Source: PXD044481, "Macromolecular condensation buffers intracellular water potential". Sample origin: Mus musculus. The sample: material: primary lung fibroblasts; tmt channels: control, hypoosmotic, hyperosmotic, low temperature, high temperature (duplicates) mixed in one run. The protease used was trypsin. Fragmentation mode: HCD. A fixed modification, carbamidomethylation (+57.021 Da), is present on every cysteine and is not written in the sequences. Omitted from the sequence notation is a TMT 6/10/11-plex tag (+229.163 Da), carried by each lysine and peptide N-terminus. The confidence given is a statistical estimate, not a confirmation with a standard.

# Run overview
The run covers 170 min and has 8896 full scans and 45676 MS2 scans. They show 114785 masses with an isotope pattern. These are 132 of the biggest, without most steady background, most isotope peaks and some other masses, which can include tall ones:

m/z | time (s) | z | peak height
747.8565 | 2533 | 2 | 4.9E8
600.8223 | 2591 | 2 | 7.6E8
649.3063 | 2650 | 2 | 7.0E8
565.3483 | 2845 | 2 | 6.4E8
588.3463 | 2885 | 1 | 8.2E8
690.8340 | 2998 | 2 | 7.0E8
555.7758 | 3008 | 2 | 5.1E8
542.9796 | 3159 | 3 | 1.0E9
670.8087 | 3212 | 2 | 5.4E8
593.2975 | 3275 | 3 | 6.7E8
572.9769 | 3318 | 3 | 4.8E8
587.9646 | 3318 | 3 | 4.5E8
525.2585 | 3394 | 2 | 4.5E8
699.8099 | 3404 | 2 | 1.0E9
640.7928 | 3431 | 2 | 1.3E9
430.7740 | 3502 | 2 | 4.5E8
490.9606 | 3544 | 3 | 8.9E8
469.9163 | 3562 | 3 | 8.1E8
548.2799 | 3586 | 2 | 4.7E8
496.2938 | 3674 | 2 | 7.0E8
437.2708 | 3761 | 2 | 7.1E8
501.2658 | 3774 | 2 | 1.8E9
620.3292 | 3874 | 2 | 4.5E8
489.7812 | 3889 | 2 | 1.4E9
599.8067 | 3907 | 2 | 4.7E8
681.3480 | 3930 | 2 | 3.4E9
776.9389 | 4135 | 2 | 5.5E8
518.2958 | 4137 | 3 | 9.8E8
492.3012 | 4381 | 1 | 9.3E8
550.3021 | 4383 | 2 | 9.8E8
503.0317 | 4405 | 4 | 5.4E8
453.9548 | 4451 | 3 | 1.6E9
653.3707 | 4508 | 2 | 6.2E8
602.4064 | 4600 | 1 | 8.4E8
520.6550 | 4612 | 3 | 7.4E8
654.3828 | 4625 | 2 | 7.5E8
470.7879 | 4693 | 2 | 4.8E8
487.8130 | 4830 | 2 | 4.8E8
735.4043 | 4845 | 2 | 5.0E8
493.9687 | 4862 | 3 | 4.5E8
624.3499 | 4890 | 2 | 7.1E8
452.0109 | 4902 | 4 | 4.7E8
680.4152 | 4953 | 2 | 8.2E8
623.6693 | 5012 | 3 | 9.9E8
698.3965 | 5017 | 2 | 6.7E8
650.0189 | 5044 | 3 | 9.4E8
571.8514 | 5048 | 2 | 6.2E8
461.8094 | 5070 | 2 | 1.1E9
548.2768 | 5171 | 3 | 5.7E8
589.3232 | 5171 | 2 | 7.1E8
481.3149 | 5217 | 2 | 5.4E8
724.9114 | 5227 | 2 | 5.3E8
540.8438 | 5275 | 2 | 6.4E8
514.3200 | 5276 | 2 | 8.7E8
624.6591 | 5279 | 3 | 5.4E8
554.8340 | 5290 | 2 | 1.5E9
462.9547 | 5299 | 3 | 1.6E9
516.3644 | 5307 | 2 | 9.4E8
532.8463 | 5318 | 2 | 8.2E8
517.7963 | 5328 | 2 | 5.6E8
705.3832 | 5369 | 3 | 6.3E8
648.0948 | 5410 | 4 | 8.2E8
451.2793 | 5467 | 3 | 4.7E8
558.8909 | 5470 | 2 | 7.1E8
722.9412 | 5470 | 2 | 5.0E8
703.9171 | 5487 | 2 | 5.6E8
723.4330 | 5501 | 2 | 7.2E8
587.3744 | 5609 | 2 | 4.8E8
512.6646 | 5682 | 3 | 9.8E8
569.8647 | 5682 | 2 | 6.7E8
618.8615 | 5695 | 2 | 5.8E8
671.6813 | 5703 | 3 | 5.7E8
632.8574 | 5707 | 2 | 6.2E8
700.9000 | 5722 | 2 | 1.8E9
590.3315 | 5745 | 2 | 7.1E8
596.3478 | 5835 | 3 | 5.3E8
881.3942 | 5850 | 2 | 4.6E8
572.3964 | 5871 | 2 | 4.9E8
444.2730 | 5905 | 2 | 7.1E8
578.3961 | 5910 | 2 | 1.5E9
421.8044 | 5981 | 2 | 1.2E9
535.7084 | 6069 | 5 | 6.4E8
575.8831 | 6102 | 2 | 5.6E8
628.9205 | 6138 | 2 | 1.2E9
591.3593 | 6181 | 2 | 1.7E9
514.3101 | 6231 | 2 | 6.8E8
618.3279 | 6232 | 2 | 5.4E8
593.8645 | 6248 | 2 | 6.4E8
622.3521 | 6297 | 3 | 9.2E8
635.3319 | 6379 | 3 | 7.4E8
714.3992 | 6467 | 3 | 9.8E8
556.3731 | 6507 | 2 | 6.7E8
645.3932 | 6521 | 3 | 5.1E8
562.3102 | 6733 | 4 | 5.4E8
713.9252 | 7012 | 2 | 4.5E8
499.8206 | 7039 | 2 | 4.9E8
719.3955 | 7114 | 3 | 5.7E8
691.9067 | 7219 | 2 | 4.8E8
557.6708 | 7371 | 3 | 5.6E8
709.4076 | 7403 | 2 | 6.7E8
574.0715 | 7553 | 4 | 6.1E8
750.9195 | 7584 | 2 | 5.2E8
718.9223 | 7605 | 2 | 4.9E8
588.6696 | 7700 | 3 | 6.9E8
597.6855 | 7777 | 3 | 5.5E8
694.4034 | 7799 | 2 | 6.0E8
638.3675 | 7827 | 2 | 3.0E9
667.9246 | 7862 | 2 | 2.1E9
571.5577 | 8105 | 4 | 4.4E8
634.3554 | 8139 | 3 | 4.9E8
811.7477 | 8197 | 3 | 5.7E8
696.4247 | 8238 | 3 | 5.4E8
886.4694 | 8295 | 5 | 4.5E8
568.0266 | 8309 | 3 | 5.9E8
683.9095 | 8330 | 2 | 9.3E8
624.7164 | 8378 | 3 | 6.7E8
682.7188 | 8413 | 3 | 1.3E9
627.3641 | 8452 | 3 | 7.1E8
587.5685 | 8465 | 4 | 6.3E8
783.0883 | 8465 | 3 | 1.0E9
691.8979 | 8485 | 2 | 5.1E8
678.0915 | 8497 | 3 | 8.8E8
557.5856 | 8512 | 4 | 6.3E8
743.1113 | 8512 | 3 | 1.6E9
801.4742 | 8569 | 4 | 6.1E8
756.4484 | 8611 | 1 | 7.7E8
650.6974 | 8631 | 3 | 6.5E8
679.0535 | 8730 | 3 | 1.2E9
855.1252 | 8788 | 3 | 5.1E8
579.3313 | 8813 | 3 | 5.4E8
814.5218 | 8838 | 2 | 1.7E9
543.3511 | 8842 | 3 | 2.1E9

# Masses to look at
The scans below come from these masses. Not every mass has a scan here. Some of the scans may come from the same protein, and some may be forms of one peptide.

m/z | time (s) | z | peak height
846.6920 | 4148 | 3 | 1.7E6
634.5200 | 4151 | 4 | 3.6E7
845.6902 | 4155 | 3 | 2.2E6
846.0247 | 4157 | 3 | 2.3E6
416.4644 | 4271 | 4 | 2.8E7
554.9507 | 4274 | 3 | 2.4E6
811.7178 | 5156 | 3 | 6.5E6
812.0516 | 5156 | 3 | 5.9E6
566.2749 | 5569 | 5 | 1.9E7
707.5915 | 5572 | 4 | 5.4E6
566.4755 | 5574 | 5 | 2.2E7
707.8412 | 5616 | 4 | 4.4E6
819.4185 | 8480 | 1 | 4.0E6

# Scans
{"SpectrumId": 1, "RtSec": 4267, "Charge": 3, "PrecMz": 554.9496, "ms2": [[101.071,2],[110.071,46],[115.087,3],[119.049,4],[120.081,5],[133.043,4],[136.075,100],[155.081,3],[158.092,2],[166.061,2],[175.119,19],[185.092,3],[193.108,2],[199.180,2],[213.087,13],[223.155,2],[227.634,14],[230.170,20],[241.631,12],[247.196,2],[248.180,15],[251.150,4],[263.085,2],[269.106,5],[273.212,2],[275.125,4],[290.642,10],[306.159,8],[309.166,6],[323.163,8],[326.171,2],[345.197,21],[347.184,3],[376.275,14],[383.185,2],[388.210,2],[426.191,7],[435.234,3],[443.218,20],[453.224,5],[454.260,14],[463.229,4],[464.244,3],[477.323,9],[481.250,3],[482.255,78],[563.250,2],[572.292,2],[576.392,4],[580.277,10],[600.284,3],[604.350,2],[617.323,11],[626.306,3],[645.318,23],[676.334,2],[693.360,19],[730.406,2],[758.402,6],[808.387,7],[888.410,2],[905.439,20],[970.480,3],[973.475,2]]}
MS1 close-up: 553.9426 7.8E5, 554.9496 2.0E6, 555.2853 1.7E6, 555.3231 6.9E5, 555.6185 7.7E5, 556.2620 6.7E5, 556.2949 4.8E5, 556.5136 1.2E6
Best hit: DHYLPDLHHMR [secure]
Protein: Laminin subunit alpha-5 (Lama5, Q61001)
Identified fragments:
y1 +R 175.119
y2 +M 306.159
y3 +H 443.218
y4 +H 580.277
y4^2+ 290.642
y5 +L 693.360
y5^2+ 347.184
y6 +D 808.387
y7 +P 905.439
y7^2+ 453.224
b1 +D 345.197
b2 +H 482.255
b2^2+ 241.631
b3 +Y 645.318
b3^2+ 323.163
b4 +L 758.402
b6 +PD 970.480
y1-17 158.092
y3-17 426.191
y4-17 563.250
y5-17 676.334
y7-17 888.410
b2-18 464.244
a2 454.260
a3 617.323
a4 730.406
internal PD-28 185.092
internal PD 213.087
internal LH-28 223.155
internal LH 251.150
internal HM 269.106
internal HH 275.125
internal LPD 326.171
internal LHH 388.210
internal PDLH 463.229
internal PDLHH 600.284
H immonium 110.071
Y immonium 136.075
cleaved tag 230.170

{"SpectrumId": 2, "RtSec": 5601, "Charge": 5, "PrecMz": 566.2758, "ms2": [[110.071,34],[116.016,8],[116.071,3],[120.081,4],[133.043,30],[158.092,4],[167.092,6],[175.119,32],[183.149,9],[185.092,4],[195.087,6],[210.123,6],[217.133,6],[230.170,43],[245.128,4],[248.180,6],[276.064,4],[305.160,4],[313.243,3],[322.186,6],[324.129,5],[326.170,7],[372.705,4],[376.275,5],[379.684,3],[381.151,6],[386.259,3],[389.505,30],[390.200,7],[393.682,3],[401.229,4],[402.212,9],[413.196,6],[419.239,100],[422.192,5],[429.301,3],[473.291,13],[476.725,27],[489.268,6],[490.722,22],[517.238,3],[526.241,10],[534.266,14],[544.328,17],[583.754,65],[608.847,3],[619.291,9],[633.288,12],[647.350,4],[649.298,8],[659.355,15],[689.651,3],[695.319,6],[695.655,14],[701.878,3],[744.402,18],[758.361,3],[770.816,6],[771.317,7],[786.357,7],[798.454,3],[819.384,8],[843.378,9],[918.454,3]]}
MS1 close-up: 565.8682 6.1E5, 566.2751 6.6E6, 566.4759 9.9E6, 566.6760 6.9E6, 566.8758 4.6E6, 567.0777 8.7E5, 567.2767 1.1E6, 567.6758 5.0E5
Best hit: CVCHGHADVCDAKDPLDPFR [secure]
Protein: Laminin subunit alpha-5 (Lama5, Q61001)
Identified fragments:
y1 +R 175.119
y2 +F 322.186
y3 +P 419.239
y3^2+ 210.123
y4 +D 534.266
y5 +L 647.350
y6 +P 744.402
y6^2+ 372.705
y8^2+ +KD 608.847
y10^2+ +DA 701.878
b1 +C 390.200
b2 +V 489.268
b3 +C 649.298
b4 +H 786.357
b4^2+ 393.682
b5 +G 843.378
b5^2+ 422.192
b6^2+ +H 490.722
b7^2+ +A 526.241
b8^2+ +D 583.754
b8^3+ 389.505
b9^2+ +V 633.288
b11^2+ +CD 770.816
b14^3+ +AKD 695.319
y1-17 158.092
y2-17 305.160
y3-18 401.229
y3-17 402.212
y4-17 517.238
a4 758.361
internal HG-28 167.092
internal HG 195.087
internal PF-28 217.133
internal PF 245.128
internal CD 276.064
internal HAD 324.129
internal DPL 326.170
internal GHAD 381.151
internal AK 429.301
internal KD 473.291
internal DAK 544.328
internal DAKD 659.355
H immonium 110.071
F immonium 120.081
C(cam) immonium 133.043
cleaved tag 230.170
b14^3+ iso1 695.655
b11^2+ iso1 771.317

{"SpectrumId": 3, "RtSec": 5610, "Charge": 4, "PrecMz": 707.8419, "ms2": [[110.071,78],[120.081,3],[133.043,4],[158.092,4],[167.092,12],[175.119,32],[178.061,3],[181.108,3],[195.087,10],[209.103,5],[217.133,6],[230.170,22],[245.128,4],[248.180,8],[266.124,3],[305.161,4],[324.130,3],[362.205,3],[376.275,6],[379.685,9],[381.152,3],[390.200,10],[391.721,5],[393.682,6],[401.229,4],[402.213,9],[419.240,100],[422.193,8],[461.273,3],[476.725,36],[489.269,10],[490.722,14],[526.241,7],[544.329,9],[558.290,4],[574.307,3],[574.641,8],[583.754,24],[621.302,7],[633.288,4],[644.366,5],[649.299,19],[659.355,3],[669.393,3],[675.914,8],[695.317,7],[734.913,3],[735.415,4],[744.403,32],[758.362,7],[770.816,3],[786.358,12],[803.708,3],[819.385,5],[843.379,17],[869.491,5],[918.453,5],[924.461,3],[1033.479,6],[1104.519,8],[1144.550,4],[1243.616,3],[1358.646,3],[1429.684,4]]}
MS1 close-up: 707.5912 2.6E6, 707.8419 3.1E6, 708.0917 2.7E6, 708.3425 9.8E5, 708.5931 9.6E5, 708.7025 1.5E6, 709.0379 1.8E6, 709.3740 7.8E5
Best hit: CVCHGHADVCDAKDPLDPFR via the M+1 peak [secure]
Protein: Laminin subunit alpha-5 (Lama5, Q61001)
Identified fragments:
y1 +R 175.119
y3 +PF 419.240
y6 +PLD 744.403
y9^2+ +AKD 644.366
y14^2+ 924.461
b1 +C 390.200
b2 +V 489.269
b3 +C 649.299
b4 +H 786.358
b4^2+ 393.682
b5 +G 843.379
b5^2+ 422.193
b6^2+ +H 490.722
b7^2+ +A 526.241
b8^2+ +D 583.754
b9^2+ +V 633.288
b11^2+ +CD 770.816
b14^3+ +AKD 695.317
b17^3+ +PLD 803.708
y1-17 158.092
y2-17 305.161
y3-18 401.229
y3-17 402.213
a1 362.205
a2 461.273
a3 621.302
a4 758.362
internal HG-28 167.092
internal HA-28 181.108
internal HG 195.087
internal HA 209.103
internal PF-28 217.133
internal PF 245.128
internal GHA 266.124
internal HAD 324.130
internal GHAD 381.152
internal DAK 544.329
internal DAKD 659.355
H immonium 110.071
F immonium 120.081
C(cam) immonium 133.043
cleaved tag 230.170

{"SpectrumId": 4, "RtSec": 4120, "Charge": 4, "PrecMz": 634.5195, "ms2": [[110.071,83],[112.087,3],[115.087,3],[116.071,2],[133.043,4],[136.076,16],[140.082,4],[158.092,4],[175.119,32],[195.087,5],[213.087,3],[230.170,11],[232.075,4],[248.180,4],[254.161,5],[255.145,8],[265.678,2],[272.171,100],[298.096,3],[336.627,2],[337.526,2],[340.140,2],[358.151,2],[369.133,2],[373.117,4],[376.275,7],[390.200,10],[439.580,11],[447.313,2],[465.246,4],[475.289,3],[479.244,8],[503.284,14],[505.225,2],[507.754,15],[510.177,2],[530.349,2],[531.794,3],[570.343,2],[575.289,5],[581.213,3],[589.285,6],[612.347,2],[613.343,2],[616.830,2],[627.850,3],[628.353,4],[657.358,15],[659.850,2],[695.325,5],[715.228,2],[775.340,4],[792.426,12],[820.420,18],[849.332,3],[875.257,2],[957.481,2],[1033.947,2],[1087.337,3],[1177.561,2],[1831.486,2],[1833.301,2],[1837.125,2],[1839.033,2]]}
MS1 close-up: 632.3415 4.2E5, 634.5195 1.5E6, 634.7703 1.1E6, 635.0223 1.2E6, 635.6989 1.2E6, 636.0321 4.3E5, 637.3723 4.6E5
Best hit: CLPGYHGYPDCHACACDPR [secure]
Protein: Laminin subunit alpha-5 (Lama5, Q61001)
Identified fragments:
y1 +R 175.119
y2 +P 272.171
y7 849.332
b1 +C 390.200
b2 +L 503.284
b4 +PG 657.358
b5 +Y 820.420
b6 +H 957.481
b6^2+ 479.244
b7^2+ +G 507.754
b8 +Y 1177.561
b8^2+ 589.285
b10^2+ +PD 695.325
b11^2+ +C 775.340
y1-17 158.092
y2-18 254.161
y2-17 255.145
a2 475.289
a5 792.426
internal HG 195.087
internal PD 213.087
internal AC 232.075
internal CH 298.096
internal GYH 358.151
internal CHA 369.133
internal PDC 373.117
internal PDCH 510.177
internal PDCHA 581.213
H immonium 110.071
R-17 immonium 112.087
C(cam) immonium 133.043
Y immonium 136.076
cleaved tag 230.170

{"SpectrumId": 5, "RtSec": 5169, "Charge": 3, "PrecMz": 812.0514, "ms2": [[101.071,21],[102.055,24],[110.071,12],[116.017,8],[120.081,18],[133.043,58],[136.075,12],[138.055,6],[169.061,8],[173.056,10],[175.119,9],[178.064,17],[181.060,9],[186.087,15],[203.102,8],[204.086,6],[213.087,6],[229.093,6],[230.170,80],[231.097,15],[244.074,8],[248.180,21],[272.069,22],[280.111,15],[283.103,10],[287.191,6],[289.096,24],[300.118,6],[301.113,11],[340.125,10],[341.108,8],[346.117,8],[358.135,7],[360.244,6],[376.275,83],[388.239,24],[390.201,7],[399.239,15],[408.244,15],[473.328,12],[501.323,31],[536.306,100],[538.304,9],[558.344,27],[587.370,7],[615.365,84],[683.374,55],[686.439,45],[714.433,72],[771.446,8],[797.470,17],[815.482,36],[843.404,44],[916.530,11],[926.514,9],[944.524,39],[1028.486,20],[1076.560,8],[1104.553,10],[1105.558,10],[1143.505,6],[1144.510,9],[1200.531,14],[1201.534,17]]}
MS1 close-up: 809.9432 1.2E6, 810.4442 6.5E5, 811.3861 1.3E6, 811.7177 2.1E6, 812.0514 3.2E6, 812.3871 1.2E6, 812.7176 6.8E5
Best hit: GTLGGVTECQGN[Deamidated]GQCFCK via the M+2 peak [probable]
Protein: Laminin subunit alpha-5 (Lama5, Q61001)
Identified fragments:
y1 +K 376.275
y2 +C 536.306
y3 +F 683.374
y4 +C 843.404
y6 +GQ 1028.486
y7 +N[Deamidated] 1143.505
y8 +G 1200.531
b1 +G 287.191
b2 +T 388.239
b3 +L 501.323
b4 +G 558.344
b5 +G 615.365
b6 +V 714.433
b7 +T 815.482
b8 +E 944.524
b9 +C 1104.553
b7-18 797.470
b8-18 926.514
a2 360.244
a3 473.328
a5 587.370
a6 686.439
a8 916.530
a9 1076.560
internal GN[Deamidated] 173.056
internal QG 186.087
internal TE-28 203.102
internal TE-18 213.087
internal TE 231.097
internal CQ 289.096
internal QGN[Deamidated] 301.113
internal CQG 346.117
internal QGN[Deamidated]G 358.135
Q immonium 101.071
E immonium 102.055
F immonium 120.081
C(cam) immonium 133.043
cleaved tag 230.170
b9 iso1 1105.558
y7 iso1 1144.510
y8 iso1 1201.534

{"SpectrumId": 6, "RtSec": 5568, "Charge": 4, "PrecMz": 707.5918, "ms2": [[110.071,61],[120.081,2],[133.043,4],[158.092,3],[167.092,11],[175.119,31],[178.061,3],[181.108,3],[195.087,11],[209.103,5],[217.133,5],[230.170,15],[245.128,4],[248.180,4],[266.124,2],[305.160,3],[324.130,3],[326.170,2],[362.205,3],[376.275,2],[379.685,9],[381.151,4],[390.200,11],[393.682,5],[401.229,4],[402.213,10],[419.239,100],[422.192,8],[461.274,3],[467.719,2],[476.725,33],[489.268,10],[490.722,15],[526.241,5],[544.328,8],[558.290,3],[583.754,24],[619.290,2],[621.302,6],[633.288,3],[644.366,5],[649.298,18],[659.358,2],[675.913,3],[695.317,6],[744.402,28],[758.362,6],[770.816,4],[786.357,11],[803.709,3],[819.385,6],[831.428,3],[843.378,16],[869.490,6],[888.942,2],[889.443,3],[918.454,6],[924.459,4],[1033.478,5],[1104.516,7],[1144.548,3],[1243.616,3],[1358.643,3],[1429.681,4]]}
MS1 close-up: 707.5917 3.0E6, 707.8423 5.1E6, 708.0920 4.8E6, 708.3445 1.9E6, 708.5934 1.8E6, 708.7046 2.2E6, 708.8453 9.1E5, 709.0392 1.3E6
Same neutral mass as scan 2, in a different charge state. Recurring here: that scan's b7^2+, b8^2+, b9^2+, b11^2+, b14^3+, y1, y3 and y6.
Best hit: CVCHGHADVCDAKDPLDPFR [secure]
Protein: Laminin subunit alpha-5 (Lama5, Q61001)
Identified fragments:
y1 +R 175.119
y3 +PF 419.239
y6 +PLD 744.402
y9^2+ +AKD 644.366
y12^2+ +VCD 831.428
y13^2+ +D 888.942
y14^2+ +A 924.459
b1 +C 390.200
b2 +V 489.268
b3 +C 649.298
b4 +H 786.357
b4^2+ 393.682
b5 +G 843.378
b5^2+ 422.192
b6^2+ +H 490.722
b7^2+ +A 526.241
b8^2+ +D 583.754
b9^2+ +V 633.288
b11^2+ +CD 770.816
b14^3+ +AKD 695.317
b17^3+ +PLD 803.709
y1-17 158.092
y2-17 305.160
y3-18 401.229
y3-17 402.213
a1 362.205
a2 461.274
a3 621.302
a4 758.362
internal HG-28 167.092
internal HA-28 181.108
internal HG 195.087
internal HA 209.103
internal PF-28 217.133
internal PF 245.128
internal GHA 266.124
internal HAD 324.130
internal DPL 326.170
internal GHAD 381.151
internal DAK 544.328
internal DAKD 659.358
H immonium 110.071
F immonium 120.081
C(cam) immonium 133.043
cleaved tag 230.170
y13^2+ iso1 889.443

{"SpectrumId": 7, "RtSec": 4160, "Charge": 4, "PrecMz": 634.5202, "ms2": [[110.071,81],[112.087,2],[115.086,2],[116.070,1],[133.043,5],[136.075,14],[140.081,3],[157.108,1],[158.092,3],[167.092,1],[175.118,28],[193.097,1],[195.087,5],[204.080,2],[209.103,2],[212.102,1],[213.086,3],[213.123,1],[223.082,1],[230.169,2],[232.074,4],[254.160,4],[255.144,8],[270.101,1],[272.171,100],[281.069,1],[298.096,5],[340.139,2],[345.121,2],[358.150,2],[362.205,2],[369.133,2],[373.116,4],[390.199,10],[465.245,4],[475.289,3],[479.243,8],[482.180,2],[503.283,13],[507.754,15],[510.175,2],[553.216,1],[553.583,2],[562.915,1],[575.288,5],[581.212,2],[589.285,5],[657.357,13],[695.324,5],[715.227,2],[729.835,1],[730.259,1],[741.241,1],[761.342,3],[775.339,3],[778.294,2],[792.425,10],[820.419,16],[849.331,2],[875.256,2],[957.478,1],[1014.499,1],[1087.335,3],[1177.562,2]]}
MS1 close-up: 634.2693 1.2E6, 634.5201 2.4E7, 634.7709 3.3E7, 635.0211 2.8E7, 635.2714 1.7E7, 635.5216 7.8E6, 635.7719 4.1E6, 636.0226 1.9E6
The same precursor as scan 4. The peaks in common include scan 4's b7^2+, b8, b8^2+, b10^2+, b11^2+, y1, y2 and y7.
Best hit: CLPGYHGYPDCHACACDPR [secure]
Protein: Laminin subunit alpha-5 (Lama5, Q61001)
Identified fragments:
y1 +R 175.118
y2 +P 272.171
y6 778.294
y7 +A 849.331
b1 +C 390.199
b2 +L 503.283
b4 +PG 657.357
b5 +Y 820.419
b6 +H 957.478
b6^2+ 479.243
b7 +G 1014.499
b7^2+ 507.754
b8 +Y 1177.562
b8^2+ 589.285
b10^2+ +PD 695.324
b11^2+ +C 775.339
b12^3+ +H 562.915
y1-18 157.108
y1-17 158.092
y2-18 254.160
y2-17 255.144
a1 362.205
a2 475.289
a5 792.425
internal HG-28 167.092
internal HG 195.087
internal AC-28 204.080
internal HA 209.103
internal PD 213.086
internal AC 232.074
internal CH-28 270.101
internal CH 298.096
internal GYH 358.150
internal CHA 369.133
internal PDC 373.116
internal PDCH 510.175
internal PDCHA 581.212
internal PDCHAC 741.241
H immonium 110.071
R-17 immonium 112.087
C(cam) immonium 133.043
Y immonium 136.075
cleaved tag 230.169

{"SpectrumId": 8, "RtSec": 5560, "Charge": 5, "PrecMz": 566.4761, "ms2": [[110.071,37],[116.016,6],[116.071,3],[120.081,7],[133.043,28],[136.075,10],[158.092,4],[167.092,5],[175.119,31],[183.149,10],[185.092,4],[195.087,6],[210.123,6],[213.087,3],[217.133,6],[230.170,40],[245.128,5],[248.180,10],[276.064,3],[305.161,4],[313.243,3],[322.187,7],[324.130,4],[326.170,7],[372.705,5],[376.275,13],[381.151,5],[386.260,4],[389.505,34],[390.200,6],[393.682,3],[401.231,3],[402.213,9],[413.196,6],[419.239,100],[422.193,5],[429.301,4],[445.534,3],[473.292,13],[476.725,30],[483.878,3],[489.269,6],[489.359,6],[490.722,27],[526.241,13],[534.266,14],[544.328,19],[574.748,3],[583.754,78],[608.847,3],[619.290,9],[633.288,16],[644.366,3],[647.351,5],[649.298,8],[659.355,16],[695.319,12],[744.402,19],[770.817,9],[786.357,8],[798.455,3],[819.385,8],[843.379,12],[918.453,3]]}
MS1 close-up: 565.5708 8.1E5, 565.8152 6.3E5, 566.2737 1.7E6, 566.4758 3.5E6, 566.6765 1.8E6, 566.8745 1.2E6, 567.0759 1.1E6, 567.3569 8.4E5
Best hit: CVCHGHADVCDAKDPLDPFR via the M+1 peak [secure]
Protein: Laminin subunit alpha-5 (Lama5, Q61001)
Identified fragments:
y1 +R 175.119
y2 +F 322.187
y3 +P 419.239
y3^2+ 210.123
y4 +D 534.266
y5 +L 647.351
y6 +P 744.402
y6^2+ 372.705
y8^2+ +KD 608.847
y9^2+ +A 644.366
b1 +C 390.200
b2 +V 489.269
b3 +C 649.298
b4 +H 786.357
b4^2+ 393.682
b5 +G 843.379
b5^2+ 422.193
b6^2+ +H 490.722
b7^2+ +A 526.241
b8^2+ +D 583.754
b8^3+ 389.505
b9^2+ +V 633.288
b11^2+ +CD 770.817
b14^3+ +AKD 695.319
y1-17 158.092
y2-17 305.161
y3-18 401.231
y3-17 402.213
b8-18^2+ 574.748
internal HG-28 167.092
internal DP-28 185.092
internal HG 195.087
internal DP 213.087
internal PF-28 217.133
internal PF 245.128
internal CD 276.064
internal HAD 324.130
internal DPL 326.170
internal GHAD 381.151
internal AK 429.301
internal KD 473.292
internal DAK 544.328
internal DAKD 659.355
H immonium 110.071
F immonium 120.081
C(cam) immonium 133.043
cleaved tag 230.170

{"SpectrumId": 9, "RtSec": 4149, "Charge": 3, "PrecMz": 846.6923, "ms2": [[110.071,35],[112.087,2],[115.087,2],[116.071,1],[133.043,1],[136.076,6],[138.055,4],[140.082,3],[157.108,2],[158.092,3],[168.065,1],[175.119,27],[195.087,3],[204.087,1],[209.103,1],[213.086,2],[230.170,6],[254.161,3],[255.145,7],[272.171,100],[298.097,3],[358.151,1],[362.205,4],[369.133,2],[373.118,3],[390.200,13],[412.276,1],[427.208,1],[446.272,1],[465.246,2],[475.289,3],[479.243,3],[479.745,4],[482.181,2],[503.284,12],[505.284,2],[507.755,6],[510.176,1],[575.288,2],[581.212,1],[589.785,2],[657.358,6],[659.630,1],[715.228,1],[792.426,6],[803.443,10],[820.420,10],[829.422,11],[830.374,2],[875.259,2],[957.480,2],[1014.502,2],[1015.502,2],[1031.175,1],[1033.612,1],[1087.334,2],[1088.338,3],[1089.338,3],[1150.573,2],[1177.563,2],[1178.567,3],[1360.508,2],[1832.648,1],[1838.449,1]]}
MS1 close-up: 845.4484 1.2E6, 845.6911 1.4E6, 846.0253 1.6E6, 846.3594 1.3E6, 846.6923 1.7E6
Best hit: CLPGYHGYPDCHACACDPR via the M+3 peak [secure]
Protein: Laminin subunit alpha-5 (Lama5, Q61001)
Identified fragments:
y1 +R 175.119
y2 +P 272.171
b1 +C 390.200
b2 +L 503.284
b4 +PG 657.358
b5 +Y 820.420
b6 +H 957.480
b6^2+ 479.243
b7 +G 1014.502
b7^2+ 507.755
b8 +Y 1177.563
y1-18 157.108
y1-17 158.092
y2-18 254.161
y2-17 255.145
a1 362.205
a2 475.289
a5 792.426
internal HG 195.087
internal HA 209.103
internal PD 213.086
internal CH 298.097
internal GYH 358.151
internal CHA 369.133
internal PDC 373.118
internal PDCH 510.176
internal PDCHA 581.212
H immonium 110.071
R-17 immonium 112.087
C(cam) immonium 133.043
Y immonium 136.076
cleaved tag 230.170
b6^2+ iso1 479.745
b7 iso1 1015.502
b8 iso1 1178.567

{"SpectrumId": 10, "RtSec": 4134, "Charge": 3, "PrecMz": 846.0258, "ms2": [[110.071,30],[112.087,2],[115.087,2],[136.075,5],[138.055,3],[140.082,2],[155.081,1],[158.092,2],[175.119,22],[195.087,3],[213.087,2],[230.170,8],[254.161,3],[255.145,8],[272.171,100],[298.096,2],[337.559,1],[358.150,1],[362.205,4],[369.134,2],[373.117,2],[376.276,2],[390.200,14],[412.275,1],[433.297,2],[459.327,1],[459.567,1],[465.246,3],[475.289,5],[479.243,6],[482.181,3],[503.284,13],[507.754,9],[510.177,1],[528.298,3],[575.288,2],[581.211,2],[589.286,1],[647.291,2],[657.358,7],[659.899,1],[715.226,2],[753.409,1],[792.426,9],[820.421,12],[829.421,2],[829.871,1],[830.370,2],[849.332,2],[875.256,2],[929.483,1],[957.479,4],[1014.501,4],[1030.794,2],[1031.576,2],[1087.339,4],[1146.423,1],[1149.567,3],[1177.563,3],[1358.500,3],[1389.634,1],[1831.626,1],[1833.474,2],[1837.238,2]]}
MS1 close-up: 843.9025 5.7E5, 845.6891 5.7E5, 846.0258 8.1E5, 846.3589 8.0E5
Best hit: CLPGYHGYPDCHACACDPR via the M+1 peak [secure]
Protein: Laminin subunit alpha-5 (Lama5, Q61001)
Identified fragments:
y1 +R 175.119
y2 +P 272.171
y7 849.332
y9 +CH 1146.423
y11 +PD 1358.500
b1 +C 390.200
b2 +L 503.284
b4 +PG 657.358
b5 +Y 820.421
b6 +H 957.479
b6^2+ 479.243
b7 +G 1014.501
b7^2+ 507.754
b8 +Y 1177.563
b8^2+ 589.286
b10 +PD 1389.634
y1-17 158.092
y2-18 254.161
y2-17 255.145
a1 362.205
a2 475.289
a5 792.426
a6 929.483
a8 1149.567
internal PG 155.081
internal HG 195.087
internal PD 213.087
internal CH 298.096
internal GYH 358.150
internal CHA 369.134
internal PDC 373.117
internal PDCH 510.177
internal PDCHA 581.211
H immonium 110.071
R-17 immonium 112.087
Y immonium 136.075
cleaved tag 230.170

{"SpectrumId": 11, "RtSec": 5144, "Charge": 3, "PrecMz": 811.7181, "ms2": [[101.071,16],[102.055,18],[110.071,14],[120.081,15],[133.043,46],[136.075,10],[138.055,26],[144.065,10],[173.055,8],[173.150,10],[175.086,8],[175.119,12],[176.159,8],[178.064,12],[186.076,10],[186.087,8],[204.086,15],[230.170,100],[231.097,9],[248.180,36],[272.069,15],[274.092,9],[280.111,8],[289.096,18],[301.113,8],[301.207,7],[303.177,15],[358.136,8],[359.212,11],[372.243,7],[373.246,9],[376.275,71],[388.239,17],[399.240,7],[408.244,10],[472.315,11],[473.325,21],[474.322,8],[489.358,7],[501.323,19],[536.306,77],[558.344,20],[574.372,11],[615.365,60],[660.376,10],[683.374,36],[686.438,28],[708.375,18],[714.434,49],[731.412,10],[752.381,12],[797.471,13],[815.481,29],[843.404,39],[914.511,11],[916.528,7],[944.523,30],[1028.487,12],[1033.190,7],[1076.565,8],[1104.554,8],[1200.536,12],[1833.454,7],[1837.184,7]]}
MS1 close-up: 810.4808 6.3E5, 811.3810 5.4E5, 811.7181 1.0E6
Best hit: GTLGGVTECQGN[Deamidated]GQCFCK via the M+1 peak [probable]
Protein: Laminin subunit alpha-5 (Lama5, Q61001)
Identified fragments:
y1 +K 376.275
y2 +C 536.306
y3 +F 683.374
y4 +C 843.404
y6 +GQ 1028.487
y8 +GN[Deamidated] 1200.536
b2 +GT 388.239
b3 +L 501.323
b4 +G 558.344
b5 +G 615.365
b6 +V 714.434
b7 +T 815.481
b8 +E 944.523
b9 +C 1104.554
b7-18 797.471
a3 473.325
a6 686.438
a8 916.528
a9 1076.565
internal GN[Deamidated] 173.055
internal QG 186.087
internal TE 231.097
internal CQ 289.096
internal QGN[Deamidated] 301.113
internal QGN[Deamidated]G 358.136
Q immonium 101.071
E immonium 102.055
F immonium 120.081
C(cam) immonium 133.043
cleaved tag 230.170

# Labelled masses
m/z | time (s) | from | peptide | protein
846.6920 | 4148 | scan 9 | CLPGYHGYPDCHACACDPR via the M+3 peak | Lama5
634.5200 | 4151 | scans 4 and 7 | CLPGYHGYPDCHACACDPR | Lama5
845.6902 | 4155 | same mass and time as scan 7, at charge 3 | CLPGYHGYPDCHACACDPR | Lama5
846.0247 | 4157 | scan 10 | CLPGYHGYPDCHACACDPR via the M+1 peak | Lama5
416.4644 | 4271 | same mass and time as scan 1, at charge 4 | DHYLPDLHHMR | Lama5
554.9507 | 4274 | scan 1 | DHYLPDLHHMR | Lama5
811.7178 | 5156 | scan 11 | GTLGGVTECQGN[Deamidated]GQCFCK via the M+1 peak | Lama5
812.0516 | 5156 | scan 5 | GTLGGVTECQGN[Deamidated]GQCFCK via the M+2 peak | Lama5
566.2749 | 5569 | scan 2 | CVCHGHADVCDAKDPLDPFR | Lama5
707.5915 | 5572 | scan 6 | CVCHGHADVCDAKDPLDPFR | Lama5
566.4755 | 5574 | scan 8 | CVCHGHADVCDAKDPLDPFR via the M+1 peak | Lama5
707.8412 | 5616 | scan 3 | CVCHGHADVCDAKDPLDPFR via the M+1 peak | Lama5
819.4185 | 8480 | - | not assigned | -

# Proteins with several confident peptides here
- Scans 1, 2, 3, 4, 5, 6, 7, 8, 9, 10 and 11: 4 peptides of Laminin subunit alpha-5 (Lama5, Q61001). These scans cover residues 305-324, 625-643, 788-805 and 870-880 of its 3718 residues.